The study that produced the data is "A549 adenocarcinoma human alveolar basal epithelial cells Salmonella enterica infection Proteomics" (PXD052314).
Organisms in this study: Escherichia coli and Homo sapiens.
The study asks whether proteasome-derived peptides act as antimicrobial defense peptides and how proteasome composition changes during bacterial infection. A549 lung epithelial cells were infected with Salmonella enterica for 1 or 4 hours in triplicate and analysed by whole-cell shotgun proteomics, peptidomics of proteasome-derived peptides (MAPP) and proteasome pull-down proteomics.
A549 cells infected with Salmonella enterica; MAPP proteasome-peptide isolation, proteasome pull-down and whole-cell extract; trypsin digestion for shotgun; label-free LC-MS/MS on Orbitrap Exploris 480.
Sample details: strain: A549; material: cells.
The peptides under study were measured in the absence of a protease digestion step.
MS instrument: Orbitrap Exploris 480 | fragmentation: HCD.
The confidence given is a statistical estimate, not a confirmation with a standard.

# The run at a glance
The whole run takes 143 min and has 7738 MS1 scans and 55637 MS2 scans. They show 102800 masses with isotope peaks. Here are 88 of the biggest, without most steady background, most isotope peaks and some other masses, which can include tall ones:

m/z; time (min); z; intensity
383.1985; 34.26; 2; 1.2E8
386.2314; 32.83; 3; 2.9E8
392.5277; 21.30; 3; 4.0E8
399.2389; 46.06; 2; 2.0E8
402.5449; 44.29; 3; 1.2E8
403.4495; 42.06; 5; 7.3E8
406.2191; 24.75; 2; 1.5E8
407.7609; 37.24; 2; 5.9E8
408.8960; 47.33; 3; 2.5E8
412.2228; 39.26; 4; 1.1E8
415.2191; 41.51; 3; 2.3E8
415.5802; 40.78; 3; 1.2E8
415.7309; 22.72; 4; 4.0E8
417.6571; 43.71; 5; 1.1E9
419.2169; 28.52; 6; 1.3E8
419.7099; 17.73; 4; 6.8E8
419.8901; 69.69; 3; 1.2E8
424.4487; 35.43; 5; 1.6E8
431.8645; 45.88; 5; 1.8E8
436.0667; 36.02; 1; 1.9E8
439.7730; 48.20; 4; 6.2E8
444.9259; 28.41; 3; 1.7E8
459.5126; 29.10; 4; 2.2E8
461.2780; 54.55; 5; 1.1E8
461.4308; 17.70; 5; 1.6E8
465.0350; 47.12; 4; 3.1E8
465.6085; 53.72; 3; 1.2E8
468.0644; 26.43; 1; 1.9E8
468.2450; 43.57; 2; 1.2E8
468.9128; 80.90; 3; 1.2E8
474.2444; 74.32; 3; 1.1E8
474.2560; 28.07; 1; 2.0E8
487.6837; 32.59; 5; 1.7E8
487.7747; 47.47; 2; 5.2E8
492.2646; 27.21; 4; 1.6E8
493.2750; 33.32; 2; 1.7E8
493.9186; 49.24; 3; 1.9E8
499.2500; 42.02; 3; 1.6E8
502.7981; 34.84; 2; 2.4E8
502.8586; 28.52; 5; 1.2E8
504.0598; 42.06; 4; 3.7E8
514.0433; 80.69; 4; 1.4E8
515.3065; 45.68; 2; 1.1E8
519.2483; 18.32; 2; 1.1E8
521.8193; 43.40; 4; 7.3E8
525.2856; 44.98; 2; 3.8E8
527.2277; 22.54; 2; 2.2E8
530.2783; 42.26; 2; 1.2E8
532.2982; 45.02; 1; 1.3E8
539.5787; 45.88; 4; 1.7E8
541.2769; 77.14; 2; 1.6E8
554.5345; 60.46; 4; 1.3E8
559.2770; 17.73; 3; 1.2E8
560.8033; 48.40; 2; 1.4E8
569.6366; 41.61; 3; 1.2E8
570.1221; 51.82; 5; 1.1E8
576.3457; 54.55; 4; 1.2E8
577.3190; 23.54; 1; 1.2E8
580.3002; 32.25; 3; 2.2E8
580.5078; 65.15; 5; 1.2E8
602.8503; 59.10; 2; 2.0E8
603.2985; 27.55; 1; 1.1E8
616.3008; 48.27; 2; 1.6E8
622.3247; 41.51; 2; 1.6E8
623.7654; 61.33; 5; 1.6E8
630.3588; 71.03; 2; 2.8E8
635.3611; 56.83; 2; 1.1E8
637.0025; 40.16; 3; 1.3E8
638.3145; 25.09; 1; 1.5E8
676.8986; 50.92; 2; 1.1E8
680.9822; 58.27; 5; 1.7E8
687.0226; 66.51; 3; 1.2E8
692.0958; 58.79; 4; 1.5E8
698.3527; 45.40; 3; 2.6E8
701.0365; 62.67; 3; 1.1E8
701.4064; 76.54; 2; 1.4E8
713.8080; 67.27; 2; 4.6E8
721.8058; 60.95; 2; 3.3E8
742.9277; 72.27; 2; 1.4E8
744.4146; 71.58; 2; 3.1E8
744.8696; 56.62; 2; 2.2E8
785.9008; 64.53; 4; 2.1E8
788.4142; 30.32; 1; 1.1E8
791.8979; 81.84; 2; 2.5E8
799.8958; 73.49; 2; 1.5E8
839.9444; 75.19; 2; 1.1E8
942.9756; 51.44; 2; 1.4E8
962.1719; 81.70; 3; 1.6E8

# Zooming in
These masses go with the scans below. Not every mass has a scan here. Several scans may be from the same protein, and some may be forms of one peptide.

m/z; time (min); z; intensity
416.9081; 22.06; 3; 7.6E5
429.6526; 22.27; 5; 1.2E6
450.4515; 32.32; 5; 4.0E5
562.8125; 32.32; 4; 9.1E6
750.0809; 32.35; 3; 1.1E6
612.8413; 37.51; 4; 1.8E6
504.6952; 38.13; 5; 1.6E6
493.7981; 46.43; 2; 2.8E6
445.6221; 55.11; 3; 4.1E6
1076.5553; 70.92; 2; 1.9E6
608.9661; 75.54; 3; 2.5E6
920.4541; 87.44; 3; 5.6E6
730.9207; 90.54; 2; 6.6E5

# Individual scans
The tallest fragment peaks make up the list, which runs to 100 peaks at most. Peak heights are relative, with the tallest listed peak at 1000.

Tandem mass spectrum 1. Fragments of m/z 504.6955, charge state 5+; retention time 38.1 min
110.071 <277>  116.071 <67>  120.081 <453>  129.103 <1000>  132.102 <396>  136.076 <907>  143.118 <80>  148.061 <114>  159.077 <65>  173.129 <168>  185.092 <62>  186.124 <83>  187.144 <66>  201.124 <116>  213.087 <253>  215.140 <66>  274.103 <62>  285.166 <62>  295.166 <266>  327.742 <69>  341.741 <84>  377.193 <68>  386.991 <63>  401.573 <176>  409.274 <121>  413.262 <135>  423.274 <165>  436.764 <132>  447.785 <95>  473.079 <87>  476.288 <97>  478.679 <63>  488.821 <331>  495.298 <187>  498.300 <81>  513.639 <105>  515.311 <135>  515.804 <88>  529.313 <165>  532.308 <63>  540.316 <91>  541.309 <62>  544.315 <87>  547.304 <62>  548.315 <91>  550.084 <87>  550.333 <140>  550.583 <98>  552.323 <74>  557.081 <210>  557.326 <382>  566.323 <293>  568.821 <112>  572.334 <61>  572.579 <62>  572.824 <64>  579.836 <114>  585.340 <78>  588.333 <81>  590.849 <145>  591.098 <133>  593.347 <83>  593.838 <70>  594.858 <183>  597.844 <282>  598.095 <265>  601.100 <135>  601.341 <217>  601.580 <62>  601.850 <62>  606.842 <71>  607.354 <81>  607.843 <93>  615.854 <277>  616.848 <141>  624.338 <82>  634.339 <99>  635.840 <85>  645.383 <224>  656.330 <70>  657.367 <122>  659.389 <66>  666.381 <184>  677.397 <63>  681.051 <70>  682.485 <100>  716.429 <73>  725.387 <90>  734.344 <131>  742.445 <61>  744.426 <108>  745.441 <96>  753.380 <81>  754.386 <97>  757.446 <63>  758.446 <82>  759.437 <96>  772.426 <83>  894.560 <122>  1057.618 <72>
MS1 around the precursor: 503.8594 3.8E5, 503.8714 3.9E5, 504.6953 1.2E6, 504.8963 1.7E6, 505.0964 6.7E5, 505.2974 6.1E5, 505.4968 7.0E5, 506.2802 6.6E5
Ion assignments: y1 (132.10); y2 (295.17); y8^2 (488.82); y10^2 (594.86); y11^2 (645.38); y13^2 (745.44); y18^3 (659.39); b3 (285.17); b4 (413.26); b7 (744.43); b8^2 (436.76); b10^2 (515.80); b11^2 (566.32); b12^2 (615.85); b13^2 (666.38); b15^2 (772.43); b21^3 (742.45); b12-H2O^2 (606.84); b13-H2O^2 (657.37); a7 (716.43); imm(Y) (136.08)
Candidate sequences:
* RAGKMSLKGTTVTPDKRKGLVYI - 99%
From: Proteasomal ubiquitin receptor ADRM1 (ADRM1, Q16186)

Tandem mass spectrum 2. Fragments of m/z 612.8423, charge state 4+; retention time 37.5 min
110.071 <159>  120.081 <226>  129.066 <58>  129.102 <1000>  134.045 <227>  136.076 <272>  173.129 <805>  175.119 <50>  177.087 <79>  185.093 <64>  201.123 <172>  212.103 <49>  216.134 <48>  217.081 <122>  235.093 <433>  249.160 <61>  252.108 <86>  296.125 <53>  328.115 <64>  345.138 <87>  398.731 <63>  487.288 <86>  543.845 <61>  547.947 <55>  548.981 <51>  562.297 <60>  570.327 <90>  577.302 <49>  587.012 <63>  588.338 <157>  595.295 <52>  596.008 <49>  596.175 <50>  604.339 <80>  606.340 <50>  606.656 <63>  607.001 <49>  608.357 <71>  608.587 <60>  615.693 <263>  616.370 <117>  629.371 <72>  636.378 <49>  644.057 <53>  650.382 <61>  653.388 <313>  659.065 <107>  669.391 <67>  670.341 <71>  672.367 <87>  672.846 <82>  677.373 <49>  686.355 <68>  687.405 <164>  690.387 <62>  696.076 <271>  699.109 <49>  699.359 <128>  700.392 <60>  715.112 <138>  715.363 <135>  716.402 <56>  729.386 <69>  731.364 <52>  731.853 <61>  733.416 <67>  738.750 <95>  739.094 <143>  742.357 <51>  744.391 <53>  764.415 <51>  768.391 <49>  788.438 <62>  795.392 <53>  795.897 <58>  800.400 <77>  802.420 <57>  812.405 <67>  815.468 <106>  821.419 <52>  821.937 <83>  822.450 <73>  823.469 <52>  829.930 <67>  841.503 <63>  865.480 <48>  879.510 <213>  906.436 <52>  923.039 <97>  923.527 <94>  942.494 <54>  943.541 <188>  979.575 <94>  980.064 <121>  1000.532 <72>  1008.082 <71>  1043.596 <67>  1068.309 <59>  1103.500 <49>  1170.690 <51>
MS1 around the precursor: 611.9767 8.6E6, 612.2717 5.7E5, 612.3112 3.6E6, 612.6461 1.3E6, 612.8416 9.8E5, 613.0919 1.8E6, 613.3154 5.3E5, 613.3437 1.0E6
Ion assignments: y1 (134.05); y2 (235.09); b2 (201.12); b5 (487.29); b6 (588.34); b7 (687.41); b10 (1000.53); b16^2 (841.50); b17^2 (923.04); b17^3 (615.69); b18^2 (979.58); b18^3 (653.39); b19^3 (696.08); y2-H2O (217.08); y3-H2O (345.14); y12-NH3^2 (716.40); y14-NH3^2 (822.45); b6-H2O (570.33); b7-H2O (669.39); a2 (173.13); precursor-NH3^4 (608.59); imm(Y) (136.08)
Candidate sequences:
* SLKGTTVTPDKRKGLVYIQQTD - 99%
From: Proteasomal ubiquitin receptor ADRM1 (ADRM1, Q16186)

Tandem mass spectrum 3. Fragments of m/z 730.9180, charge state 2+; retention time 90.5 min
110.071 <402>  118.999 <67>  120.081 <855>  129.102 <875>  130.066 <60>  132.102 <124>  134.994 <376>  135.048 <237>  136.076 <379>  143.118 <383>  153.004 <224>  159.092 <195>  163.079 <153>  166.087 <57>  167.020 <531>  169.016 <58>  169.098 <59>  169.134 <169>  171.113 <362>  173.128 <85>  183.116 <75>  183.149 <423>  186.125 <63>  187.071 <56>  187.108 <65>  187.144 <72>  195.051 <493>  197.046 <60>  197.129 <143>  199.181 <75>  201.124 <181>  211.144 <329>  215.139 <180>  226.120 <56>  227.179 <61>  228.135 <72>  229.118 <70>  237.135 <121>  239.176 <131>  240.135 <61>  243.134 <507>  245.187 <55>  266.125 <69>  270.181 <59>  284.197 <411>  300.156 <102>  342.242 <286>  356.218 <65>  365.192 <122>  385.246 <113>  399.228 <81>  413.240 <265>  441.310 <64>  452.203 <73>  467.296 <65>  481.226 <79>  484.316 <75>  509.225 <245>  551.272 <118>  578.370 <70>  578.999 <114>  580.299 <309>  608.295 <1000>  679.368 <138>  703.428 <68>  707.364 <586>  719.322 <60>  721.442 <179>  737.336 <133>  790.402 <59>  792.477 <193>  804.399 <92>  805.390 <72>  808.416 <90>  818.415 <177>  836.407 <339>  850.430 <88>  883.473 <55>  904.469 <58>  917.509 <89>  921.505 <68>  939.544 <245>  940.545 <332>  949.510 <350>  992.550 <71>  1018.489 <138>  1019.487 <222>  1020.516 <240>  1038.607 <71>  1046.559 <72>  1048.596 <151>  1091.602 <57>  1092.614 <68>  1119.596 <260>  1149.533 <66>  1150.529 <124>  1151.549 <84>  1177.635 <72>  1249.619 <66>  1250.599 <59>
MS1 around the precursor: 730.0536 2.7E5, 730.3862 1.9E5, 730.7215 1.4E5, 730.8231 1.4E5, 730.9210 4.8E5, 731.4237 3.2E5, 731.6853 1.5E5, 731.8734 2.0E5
Ion assignments: y1 (132.10); y2 (245.19); y3 (342.24); y4 (441.31); y5 (578.37); y9 (1048.60); y10 (1177.64); b2 (171.11); b3 (284.20); b4 (413.24); b8 (883.47); b9 (1020.52); b10 (1119.60); a2 (143.12); a4 (385.25); a10 (1091.60); internal LLE (356.22); internal QHV (365.19); internal LEVG (399.23); internal WQH (452.20); internal GWQH (509.23); internal WQHV (551.27); imm(H) (110.07); imm(W) (159.09); a10+i (1092.61)
Candidate sequences:
* GLLEVGWQHVPII - 99%
From: Serine dehydratase-like (SDSL, Q96GA7)
Likely co-fragmented peptide: KFGVEQDVDMVFASFIRKA, 3+, precursor 729.72. Ions: y6 (721.44); y7 (792.48); y8 (939.54); b9 (1018.49); y9 (1038.61); b10 (1149.53)

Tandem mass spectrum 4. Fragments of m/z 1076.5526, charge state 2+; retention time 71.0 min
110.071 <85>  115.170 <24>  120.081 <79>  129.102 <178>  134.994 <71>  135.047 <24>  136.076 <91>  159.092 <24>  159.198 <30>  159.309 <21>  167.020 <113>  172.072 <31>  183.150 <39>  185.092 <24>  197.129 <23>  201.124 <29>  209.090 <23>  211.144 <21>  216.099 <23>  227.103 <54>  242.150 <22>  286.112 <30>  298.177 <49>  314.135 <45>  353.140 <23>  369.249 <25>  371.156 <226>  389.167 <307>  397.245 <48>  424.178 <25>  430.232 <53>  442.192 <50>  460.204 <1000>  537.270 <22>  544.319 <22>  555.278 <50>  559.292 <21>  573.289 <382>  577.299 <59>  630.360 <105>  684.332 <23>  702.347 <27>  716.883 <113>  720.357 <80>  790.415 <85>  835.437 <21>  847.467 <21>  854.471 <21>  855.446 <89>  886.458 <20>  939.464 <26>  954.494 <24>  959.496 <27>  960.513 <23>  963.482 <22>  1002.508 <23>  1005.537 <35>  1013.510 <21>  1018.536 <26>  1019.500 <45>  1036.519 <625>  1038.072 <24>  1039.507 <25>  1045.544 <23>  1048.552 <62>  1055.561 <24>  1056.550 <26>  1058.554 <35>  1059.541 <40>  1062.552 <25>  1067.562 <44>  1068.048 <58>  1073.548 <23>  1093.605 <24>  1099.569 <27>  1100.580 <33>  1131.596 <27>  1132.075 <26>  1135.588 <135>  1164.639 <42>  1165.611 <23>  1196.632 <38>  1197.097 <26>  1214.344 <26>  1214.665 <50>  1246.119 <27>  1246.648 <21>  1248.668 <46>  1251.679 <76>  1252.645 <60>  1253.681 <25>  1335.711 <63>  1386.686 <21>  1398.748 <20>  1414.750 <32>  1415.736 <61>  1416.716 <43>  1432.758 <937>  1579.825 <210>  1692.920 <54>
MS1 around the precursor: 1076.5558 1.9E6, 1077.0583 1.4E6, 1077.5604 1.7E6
Ion assignments: y9 (939.46); y10 (1036.52); y11 (1135.59); y12 (1248.67); y13 (1335.71); y14 (1432.76); y14^2 (716.88); y15 (1579.83); y15^2 (790.42); y16 (1692.92); b4 (389.17); b5 (460.20); b6 (573.29); b7 (720.36); y10-NH3 (1019.50); y11-H2O^2 (559.29); y14-H2O (1414.75); y14-NH3 (1415.74); b2-H2O (227.10); b3-H2O (314.14); b4-H2O (371.16); b5-H2O (442.19); b6-H2O (555.28); b7-H2O (702.35); precursor-NH3^2 (1068.05); internal PS (185.09); internal VP (197.13); internal SL (201.12); internal SGA (216.10); internal GAL (242.15); internal PSL (298.18); internal PSLV (397.25); imm(F) (120.08); imm(Y) (136.08)
Candidate sequences:
* [Acetyl]-TTSGALFPSLVPGSRGASNKY - 99%
From: Proteasomal ubiquitin receptor ADRM1 (ADRM1, Q16186)

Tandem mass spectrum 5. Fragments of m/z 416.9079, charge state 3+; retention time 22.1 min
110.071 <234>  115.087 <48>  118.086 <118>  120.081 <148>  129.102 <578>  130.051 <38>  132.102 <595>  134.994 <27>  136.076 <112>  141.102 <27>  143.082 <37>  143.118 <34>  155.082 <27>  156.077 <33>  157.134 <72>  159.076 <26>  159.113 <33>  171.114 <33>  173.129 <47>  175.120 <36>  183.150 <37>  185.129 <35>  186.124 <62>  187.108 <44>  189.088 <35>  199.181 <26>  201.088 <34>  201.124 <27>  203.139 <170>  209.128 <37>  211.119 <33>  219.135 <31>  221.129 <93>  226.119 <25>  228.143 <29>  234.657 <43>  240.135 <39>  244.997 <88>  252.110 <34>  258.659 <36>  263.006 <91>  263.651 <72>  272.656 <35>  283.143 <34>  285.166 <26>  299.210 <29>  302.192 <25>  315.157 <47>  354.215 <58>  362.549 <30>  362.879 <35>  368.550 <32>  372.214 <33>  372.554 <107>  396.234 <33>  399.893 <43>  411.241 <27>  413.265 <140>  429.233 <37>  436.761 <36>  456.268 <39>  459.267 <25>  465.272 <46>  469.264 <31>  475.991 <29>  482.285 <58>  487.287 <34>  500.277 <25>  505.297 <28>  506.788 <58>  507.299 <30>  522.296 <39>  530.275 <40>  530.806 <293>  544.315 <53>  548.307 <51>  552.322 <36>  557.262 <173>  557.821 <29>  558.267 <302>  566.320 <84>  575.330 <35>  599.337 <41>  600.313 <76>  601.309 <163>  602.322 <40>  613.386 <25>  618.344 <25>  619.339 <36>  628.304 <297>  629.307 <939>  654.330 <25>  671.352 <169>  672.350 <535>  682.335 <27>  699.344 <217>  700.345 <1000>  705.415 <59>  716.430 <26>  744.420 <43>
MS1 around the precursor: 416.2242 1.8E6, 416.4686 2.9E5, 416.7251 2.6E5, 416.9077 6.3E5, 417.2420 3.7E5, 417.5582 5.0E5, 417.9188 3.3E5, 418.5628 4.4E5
Compared with scan 1, this peptide measures about 1270.74 Da lighter. Shared peaks include that scan's b3, b4, b7, b8^2 and b11^2.
Ion assignments: y1 (118.09); y2 (219.14); y5 (505.30); y7 (705.42); b2 (228.14); b3 (285.17); b4 (413.27); b5^2 (272.66); b7 (744.42); b8^2 (436.76); b9^2 (465.27); b11^2 (566.32); y2-H2O (201.12); y5-H2O (487.29); b2-NH3 (211.12); b4-NH3 (396.23); b5-H2O^2 (263.65); b9-H2O^2 (456.27); b10-H2O^2 (506.79); a7 (716.43)
Candidate sequences:
* RAGKMSLKGTTV - 90%
From: Proteasomal ubiquitin receptor ADRM1 (ADRM1, Q16186)

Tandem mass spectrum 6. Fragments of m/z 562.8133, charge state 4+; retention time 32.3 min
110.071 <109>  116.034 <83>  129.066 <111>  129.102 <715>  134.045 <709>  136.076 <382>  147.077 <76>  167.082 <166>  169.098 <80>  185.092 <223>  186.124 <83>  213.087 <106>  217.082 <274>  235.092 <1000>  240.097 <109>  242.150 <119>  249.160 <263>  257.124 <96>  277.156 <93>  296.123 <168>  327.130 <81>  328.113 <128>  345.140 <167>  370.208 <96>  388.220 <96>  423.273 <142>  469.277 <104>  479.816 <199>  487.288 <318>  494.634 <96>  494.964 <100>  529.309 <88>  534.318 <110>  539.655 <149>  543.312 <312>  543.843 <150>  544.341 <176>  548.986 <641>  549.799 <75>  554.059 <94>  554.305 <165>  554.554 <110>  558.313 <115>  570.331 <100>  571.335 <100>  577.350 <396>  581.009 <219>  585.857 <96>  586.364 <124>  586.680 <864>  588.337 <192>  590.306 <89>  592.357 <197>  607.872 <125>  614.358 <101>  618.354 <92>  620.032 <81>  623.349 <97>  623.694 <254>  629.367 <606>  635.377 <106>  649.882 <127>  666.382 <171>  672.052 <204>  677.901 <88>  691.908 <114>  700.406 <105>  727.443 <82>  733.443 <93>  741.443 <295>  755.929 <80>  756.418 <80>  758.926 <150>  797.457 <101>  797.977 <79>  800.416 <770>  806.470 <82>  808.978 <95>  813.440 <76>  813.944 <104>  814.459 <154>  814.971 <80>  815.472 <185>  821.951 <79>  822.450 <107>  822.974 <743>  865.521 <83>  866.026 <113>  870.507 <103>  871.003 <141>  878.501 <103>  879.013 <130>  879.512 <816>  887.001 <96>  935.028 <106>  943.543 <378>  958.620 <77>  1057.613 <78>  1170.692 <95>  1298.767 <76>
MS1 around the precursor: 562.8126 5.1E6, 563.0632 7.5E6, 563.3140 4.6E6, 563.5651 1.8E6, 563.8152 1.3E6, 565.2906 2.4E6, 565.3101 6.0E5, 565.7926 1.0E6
Compared with scan 2, this peptide measures about 200.12 Da lighter. The peaks in common include scan 2's y1 and y2. Moved by the same mass, divided by the ion's charge: that scan's b6 to 388.22 (b4 here), b7 to 487.29 (b5 here), b10 to 800.42 (b8 here), b16^2 to 741.44 (b14^2 here), b17^2 to 822.97 (b15^2 here).
Ion assignments: y1 (134.05); y2 (235.09); y14^3 (554.31); b2 (186.12); b4 (388.22); b5 (487.29); b6 (588.34); b8 (800.42); b13^2 (691.91); b14^2 (741.44); b14^3 (494.63); b15^2 (822.97); b15^3 (548.99); b16^2 (879.51); b16^3 (586.68); b17^2 (943.54); b17^3 (629.37); b18^3 (672.05); y1-H2O (116.03); y2-H2O (217.08); y3-H2O (345.14); y14-H2O^2 (821.95); y14-NH3^2 (822.45); b2-NH3 (169.10); b4-H2O (370.21); b5-H2O (469.28); b6-H2O (570.33); b15-NH3^2 (814.46); b16-H2O^2 (870.51); b16-NH3^2 (871.00); b17-NH3^2 (935.03); precursor-H2O^4 (558.31); internal PD-CO (185.09); internal PD (213.09); internal IQ (242.15); internal YI-CO (249.16); internal QQ (257.12); internal YI (277.16); imm(Y) (136.08); b14^3+i (494.96)
Candidate sequences:
* KGTTVTPDKRKGLVYIQQTD - 99%
From: Proteasomal ubiquitin receptor ADRM1 (ADRM1, Q16186)

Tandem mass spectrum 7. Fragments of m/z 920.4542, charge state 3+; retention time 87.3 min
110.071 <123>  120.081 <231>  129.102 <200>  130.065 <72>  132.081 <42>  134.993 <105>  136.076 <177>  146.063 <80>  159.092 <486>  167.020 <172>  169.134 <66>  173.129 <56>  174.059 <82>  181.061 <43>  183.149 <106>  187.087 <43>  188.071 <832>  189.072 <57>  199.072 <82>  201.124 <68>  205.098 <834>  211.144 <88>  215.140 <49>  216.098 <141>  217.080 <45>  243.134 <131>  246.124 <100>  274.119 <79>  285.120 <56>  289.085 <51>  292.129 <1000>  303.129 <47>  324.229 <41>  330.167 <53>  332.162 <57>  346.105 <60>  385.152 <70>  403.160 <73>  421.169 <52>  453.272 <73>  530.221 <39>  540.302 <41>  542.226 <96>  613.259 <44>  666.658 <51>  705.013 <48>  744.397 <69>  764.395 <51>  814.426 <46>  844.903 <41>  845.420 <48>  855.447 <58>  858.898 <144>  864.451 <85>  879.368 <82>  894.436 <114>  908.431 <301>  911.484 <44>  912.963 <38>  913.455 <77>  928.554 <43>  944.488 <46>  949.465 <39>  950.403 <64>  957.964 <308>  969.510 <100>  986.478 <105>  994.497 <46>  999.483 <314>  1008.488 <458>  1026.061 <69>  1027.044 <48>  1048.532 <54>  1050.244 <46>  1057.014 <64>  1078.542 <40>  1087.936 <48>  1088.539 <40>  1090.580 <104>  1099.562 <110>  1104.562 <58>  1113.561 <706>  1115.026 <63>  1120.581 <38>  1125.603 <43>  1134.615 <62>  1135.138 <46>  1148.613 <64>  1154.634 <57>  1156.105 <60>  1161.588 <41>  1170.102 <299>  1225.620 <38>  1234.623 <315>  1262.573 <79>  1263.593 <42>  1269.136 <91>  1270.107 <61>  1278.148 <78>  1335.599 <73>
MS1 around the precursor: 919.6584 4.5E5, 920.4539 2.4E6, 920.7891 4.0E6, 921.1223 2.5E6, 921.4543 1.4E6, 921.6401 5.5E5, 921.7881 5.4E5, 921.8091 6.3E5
Ion assignments: y1 (205.10); y2 (292.13); y3 (421.17); y6 (744.40); b1 (174.06); b2 (289.09); b3 (346.11); b5 (542.23); b6 (613.26); b8 (879.37); b9 (950.40); b12 (1335.60); b15^2 (858.90); b16^2 (908.43); b17^2 (957.96); b18^2 (1008.49); b19^2 (1057.01); b20^2 (1113.56); b21^2 (1170.10); b22^2 (1234.62); b23^2 (1278.15); y1-H2O (187.09); y2-H2O (274.12); y3-H2O (403.16); b17-NH3^2 (949.47); b18-H2O^2 (999.48); b20-H2O^2 (1104.56); b21-NH3^2 (1161.59); b22-H2O^2 (1225.62); b23-H2O^2 (1269.14); a1 (146.06); internal VT-CO (173.13); internal PL-CO (183.15); internal VT (201.12); internal PL (211.14); internal LE-CO (215.14); internal LE (243.13); internal PLL (324.23); internal LES (330.17); internal PLLE (453.27); internal PLLES (540.30); imm(H) (110.07); imm(F) (120.08); imm(W) (159.09)
Candidate sequences:
* [Acetyl]-MDGPVAEHAKQEPFHVVTPLLESW - 99%
From: Serine dehydratase-like (SDSL, Q96GA7)

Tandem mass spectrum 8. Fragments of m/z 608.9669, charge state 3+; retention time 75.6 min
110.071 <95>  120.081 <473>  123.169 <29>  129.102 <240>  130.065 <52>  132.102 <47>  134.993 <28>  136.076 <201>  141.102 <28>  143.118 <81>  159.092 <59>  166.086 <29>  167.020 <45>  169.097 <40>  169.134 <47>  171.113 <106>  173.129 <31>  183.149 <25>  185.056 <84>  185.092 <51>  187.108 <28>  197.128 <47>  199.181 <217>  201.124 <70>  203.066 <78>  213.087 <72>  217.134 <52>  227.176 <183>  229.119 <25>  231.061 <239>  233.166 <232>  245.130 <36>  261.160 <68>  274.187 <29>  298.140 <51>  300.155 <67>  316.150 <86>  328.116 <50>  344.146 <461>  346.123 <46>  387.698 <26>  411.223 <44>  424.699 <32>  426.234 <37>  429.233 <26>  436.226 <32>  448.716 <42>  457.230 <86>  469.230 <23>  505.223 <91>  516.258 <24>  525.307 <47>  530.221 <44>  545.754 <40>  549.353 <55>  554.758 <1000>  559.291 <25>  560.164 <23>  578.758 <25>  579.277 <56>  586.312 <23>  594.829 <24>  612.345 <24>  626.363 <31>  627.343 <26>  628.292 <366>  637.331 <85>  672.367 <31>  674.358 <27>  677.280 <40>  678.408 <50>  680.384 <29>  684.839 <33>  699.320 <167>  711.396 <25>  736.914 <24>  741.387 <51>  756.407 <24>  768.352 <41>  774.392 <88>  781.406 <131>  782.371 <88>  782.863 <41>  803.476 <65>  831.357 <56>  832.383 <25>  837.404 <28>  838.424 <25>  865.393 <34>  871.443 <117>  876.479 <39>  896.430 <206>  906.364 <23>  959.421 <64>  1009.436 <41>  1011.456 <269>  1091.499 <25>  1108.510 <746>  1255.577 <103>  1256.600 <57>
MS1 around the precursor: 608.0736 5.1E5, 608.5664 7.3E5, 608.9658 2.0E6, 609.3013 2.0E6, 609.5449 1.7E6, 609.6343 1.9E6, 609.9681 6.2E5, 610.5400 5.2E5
Ion assignments: y2 (274.19); y4 (549.35); y6 (781.41); y7 (896.43); y7^2 (448.72); y8 (1011.46); y9 (1108.51); y9^2 (554.76); y10 (1255.58); y10^2 (628.29); y11^2 (684.84); b2 (231.06); b3 (344.15); b4 (457.23); y9-H2O^2 (545.75); a2 (203.07); a3 (316.15); a4 (429.23); internal PD-CO (185.09); internal LI-CO (199.18); internal DL-CO (201.12); internal PD (213.09); internal FP-CO (217.13); internal LI (227.18); internal DL (229.12); internal IF-CO (233.17); internal FP (245.13); internal IF (261.16); internal PDD (328.12); internal PDDCE (560.16); imm(F) (120.08)
Candidate sequences:
* DDLIIFPDDCEFKRV - 99%
From: Proteasomal ubiquitin receptor ADRM1 (ADRM1, Q16186)

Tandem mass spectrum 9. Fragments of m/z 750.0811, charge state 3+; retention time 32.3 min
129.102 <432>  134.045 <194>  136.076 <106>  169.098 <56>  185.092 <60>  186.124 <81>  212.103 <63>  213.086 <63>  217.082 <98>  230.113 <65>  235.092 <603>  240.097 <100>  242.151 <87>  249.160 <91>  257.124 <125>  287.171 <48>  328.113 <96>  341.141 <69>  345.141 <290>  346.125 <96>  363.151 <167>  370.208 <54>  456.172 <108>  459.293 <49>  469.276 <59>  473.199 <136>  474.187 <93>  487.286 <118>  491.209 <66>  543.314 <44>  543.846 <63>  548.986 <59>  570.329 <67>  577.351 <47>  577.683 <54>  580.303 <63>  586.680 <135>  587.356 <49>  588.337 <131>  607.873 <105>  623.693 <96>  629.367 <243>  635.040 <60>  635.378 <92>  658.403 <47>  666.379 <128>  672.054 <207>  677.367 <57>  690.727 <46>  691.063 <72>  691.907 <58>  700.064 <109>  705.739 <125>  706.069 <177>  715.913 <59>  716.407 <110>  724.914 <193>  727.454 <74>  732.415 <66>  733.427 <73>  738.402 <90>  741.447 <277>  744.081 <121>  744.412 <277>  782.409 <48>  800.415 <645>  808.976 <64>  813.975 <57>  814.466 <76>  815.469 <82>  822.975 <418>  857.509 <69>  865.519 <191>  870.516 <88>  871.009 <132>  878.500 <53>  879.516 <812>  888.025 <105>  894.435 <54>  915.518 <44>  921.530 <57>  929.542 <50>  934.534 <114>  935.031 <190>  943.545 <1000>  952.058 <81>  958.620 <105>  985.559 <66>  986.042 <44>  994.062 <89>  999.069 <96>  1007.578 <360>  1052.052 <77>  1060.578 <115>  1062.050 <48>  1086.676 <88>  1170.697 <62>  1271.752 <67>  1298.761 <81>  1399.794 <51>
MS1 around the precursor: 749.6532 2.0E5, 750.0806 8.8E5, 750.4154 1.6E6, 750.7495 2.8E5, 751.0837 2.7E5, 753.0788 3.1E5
The same neutral mass as scan 6, in a different charge state and at about the same time. Recurring here: that scan's b8, b13^2, b14^2, b15^2, b16^2, b17^2, y1 and y2.
Ion assignments: y1 (134.05); y2 (235.09); y3 (363.15); y4 (491.21); y12^2 (724.91); y19^2 (1060.58); b2 (186.12); b3 (287.17); b5 (487.29); b6 (588.34); b8 (800.42); b13^2 (691.91); b14^2 (741.45); b15^2 (822.98); b16^2 (879.52); b17^2 (943.55); b18^2 (1007.58); y2-H2O (217.08); y3-H2O (345.14); y3-NH3 (346.13); y4-H2O (473.20); y4-NH3 (474.19); y12-H2O^2 (715.91); y12-NH3^2 (716.41); y19-NH3^2 (1052.05); b2-NH3 (169.10); b4-H2O (370.21); b5-H2O (469.28); b6-H2O (570.33); b8-H2O (782.41); b15-H2O^2 (813.98); b15-NH3^2 (814.47); b16-H2O^2 (870.52); b16-NH3^2 (871.01); b17-H2O^2 (934.53); b17-NH3^2 (935.03); b18-NH3^2 (999.07); a5 (459.29); precursor-H2O^3 (744.08); precursor-NH3^3 (744.41); internal PD-CO (185.09); internal QT-H2O (212.10); internal PD (213.09); internal QT (230.11); internal IQ (242.15); internal QQ (257.12); imm(Y) (136.08)
Candidate sequences:
* KGTTVTPDKRKGLVYIQQTD - 99%
From: Proteasomal ubiquitin receptor ADRM1 (ADRM1, Q16186)

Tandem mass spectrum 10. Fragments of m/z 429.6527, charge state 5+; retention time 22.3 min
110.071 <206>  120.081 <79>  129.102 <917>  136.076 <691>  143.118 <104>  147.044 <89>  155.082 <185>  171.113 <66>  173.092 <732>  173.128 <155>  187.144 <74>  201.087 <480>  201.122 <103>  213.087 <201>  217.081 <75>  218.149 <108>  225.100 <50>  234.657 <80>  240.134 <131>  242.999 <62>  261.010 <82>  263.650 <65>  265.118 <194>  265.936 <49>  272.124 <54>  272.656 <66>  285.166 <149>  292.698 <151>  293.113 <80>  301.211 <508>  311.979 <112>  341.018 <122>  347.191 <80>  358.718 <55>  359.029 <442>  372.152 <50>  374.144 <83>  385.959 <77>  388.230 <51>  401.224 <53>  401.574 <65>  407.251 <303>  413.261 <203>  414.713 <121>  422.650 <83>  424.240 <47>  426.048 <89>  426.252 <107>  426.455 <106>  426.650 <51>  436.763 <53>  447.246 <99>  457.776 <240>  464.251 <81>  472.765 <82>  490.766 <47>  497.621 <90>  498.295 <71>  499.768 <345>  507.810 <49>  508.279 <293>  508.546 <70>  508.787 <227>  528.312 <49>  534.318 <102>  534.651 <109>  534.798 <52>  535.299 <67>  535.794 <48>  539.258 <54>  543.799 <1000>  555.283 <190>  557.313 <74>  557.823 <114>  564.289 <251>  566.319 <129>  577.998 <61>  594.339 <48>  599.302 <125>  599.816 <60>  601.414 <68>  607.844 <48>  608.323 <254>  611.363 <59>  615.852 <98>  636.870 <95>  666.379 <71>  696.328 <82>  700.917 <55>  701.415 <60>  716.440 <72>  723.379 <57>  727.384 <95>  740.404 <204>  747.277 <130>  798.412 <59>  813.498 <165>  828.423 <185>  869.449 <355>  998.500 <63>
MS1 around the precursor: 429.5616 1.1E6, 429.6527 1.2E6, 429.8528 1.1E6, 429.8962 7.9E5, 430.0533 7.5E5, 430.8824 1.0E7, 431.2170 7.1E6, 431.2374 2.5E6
Compared with scan 1, the neutral mass is about 375.21 Da lighter. The peaks in common include that scan's b3, b4, b8^2, b11^2, b12^2 and b13^2. Shifted by that mass, divided by the ion's charge: scan 1's y8^2 to 301.21 (y5^2 here), y10^2 to 407.25 (y7^2 here), y11^2 to 457.78 (y8^2 here), y18^3 to 534.32 (y15^3 here).
Ion assignments: y5 (601.41); y5^2 (301.21); y6 (716.44); y7 (813.50); y7^2 (407.25); y8^2 (457.78); y12^2 (636.87); y13^2 (700.92); y15^3 (534.32); y16^3 (578.00); b3 (285.17); b4 (413.26); b5^2 (272.66); b8^2 (436.76); b11^2 (566.32); b12^2 (615.85); b13^2 (666.38); y2-H2O (171.11); y5-NH3^2 (292.70); b5-H2O^2 (263.65); b7-NH3 (727.38); b11-H2O^2 (557.31); precursor-H2O^5 (426.05); precursor-NH3^5 (426.25); precursor-NH3^5+i (426.46); y15^3+i (534.65); y13^2+i (701.42)
Candidate sequences:
* RAGKMSLKGTTVTPDKRKGL - 99%
From: Proteasomal ubiquitin receptor ADRM1 (ADRM1, Q16186)

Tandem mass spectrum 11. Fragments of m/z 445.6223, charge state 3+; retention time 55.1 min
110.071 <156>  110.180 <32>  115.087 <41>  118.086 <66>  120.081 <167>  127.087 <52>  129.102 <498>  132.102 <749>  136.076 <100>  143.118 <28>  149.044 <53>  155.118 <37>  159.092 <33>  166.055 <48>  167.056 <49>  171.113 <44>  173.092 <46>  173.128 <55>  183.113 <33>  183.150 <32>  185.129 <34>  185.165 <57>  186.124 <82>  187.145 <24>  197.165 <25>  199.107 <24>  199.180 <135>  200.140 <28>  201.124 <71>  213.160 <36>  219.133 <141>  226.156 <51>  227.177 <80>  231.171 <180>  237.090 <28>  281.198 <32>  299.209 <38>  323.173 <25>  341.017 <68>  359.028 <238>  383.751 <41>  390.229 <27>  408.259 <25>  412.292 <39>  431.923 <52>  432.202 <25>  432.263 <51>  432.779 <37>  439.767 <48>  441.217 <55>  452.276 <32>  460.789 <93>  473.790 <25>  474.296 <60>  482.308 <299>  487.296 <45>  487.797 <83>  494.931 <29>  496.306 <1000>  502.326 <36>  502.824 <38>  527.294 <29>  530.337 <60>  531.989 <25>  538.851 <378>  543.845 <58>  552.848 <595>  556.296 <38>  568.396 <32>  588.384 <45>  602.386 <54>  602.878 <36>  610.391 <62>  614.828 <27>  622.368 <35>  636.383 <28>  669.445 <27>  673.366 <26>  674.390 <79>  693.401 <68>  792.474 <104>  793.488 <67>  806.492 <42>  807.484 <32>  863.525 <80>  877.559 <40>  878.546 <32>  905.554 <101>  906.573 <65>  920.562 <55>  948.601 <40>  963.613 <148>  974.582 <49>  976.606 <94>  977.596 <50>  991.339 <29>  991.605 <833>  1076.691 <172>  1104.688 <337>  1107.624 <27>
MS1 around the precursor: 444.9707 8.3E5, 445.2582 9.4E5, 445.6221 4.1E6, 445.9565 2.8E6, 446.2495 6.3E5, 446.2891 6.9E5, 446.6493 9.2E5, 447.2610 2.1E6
Ion assignments: y1 (132.10); y2 (231.17); b2 (200.14); b3 (299.21); b4 (412.29); b5 (568.40); b6 (669.45); b7^2 (383.75); b9 (920.56); b9^2 (460.79); b10 (991.61); b10^2 (496.31); b11 (1104.69); b11^2 (552.85); b12^2 (602.39); y2-H2O (213.16); y9-H2O (905.55); b2-NH3 (183.11); b3-H2O (281.20); b9-NH3^2 (452.28); b10-NH3 (974.58); b10-H2O^2 (487.30); b10-NH3^2 (487.80); b11-H2O^2 (543.85); a10 (963.61); a11 (1076.69); internal AV-CO (143.12); internal AV (171.11); internal AL (185.13); internal TP (199.11); internal PPGA (323.17)
Candidate sequences:
* KAVLRTPPGALVL - 99%
From: Serine dehydratase-like (SDSL, Q96GA7)

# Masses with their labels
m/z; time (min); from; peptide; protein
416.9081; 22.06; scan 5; RAGKMSLKGTTV; ADRM1
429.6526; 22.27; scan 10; RAGKMSLKGTTVTPDKRKGL; ADRM1
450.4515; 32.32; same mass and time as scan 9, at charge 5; KGTTVTPDKRKGLVYIQQTD; ADRM1
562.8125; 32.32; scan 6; KGTTVTPDKRKGLVYIQQTD; ADRM1
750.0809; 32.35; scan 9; KGTTVTPDKRKGLVYIQQTD; ADRM1
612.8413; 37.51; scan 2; SLKGTTVTPDKRKGLVYIQQTD; ADRM1
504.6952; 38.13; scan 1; RAGKMSLKGTTVTPDKRKGLVYI; ADRM1
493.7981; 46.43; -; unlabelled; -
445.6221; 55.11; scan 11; KAVLRTPPGALVL; SDSL
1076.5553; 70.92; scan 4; [Acetyl]-TTSGALFPSLVPGSRGASNKY; ADRM1
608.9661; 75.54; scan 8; DDLIIFPDDCEFKRV; ADRM1
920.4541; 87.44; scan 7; [Acetyl]-MDGPVAEHAKQEPFHVVTPLLESW; SDSL
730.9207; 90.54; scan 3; GLLEVGWQHVPII; SDSL

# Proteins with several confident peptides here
- Scans 1, 2, 4, 5, 6, 8, 9 and 10: 7 peptides of Proteasomal ubiquitin receptor ADRM1 (ADRM1, Q16186). These scans cover residues 2-22, 27-53 and 71-85 of its 407 residues.
- Scans 3, 7 and 11: 3 peptides of Serine dehydratase-like (SDSL, Q96GA7). These scans cover residues 1-24, 159-171 and 185-197 of its 329 residues.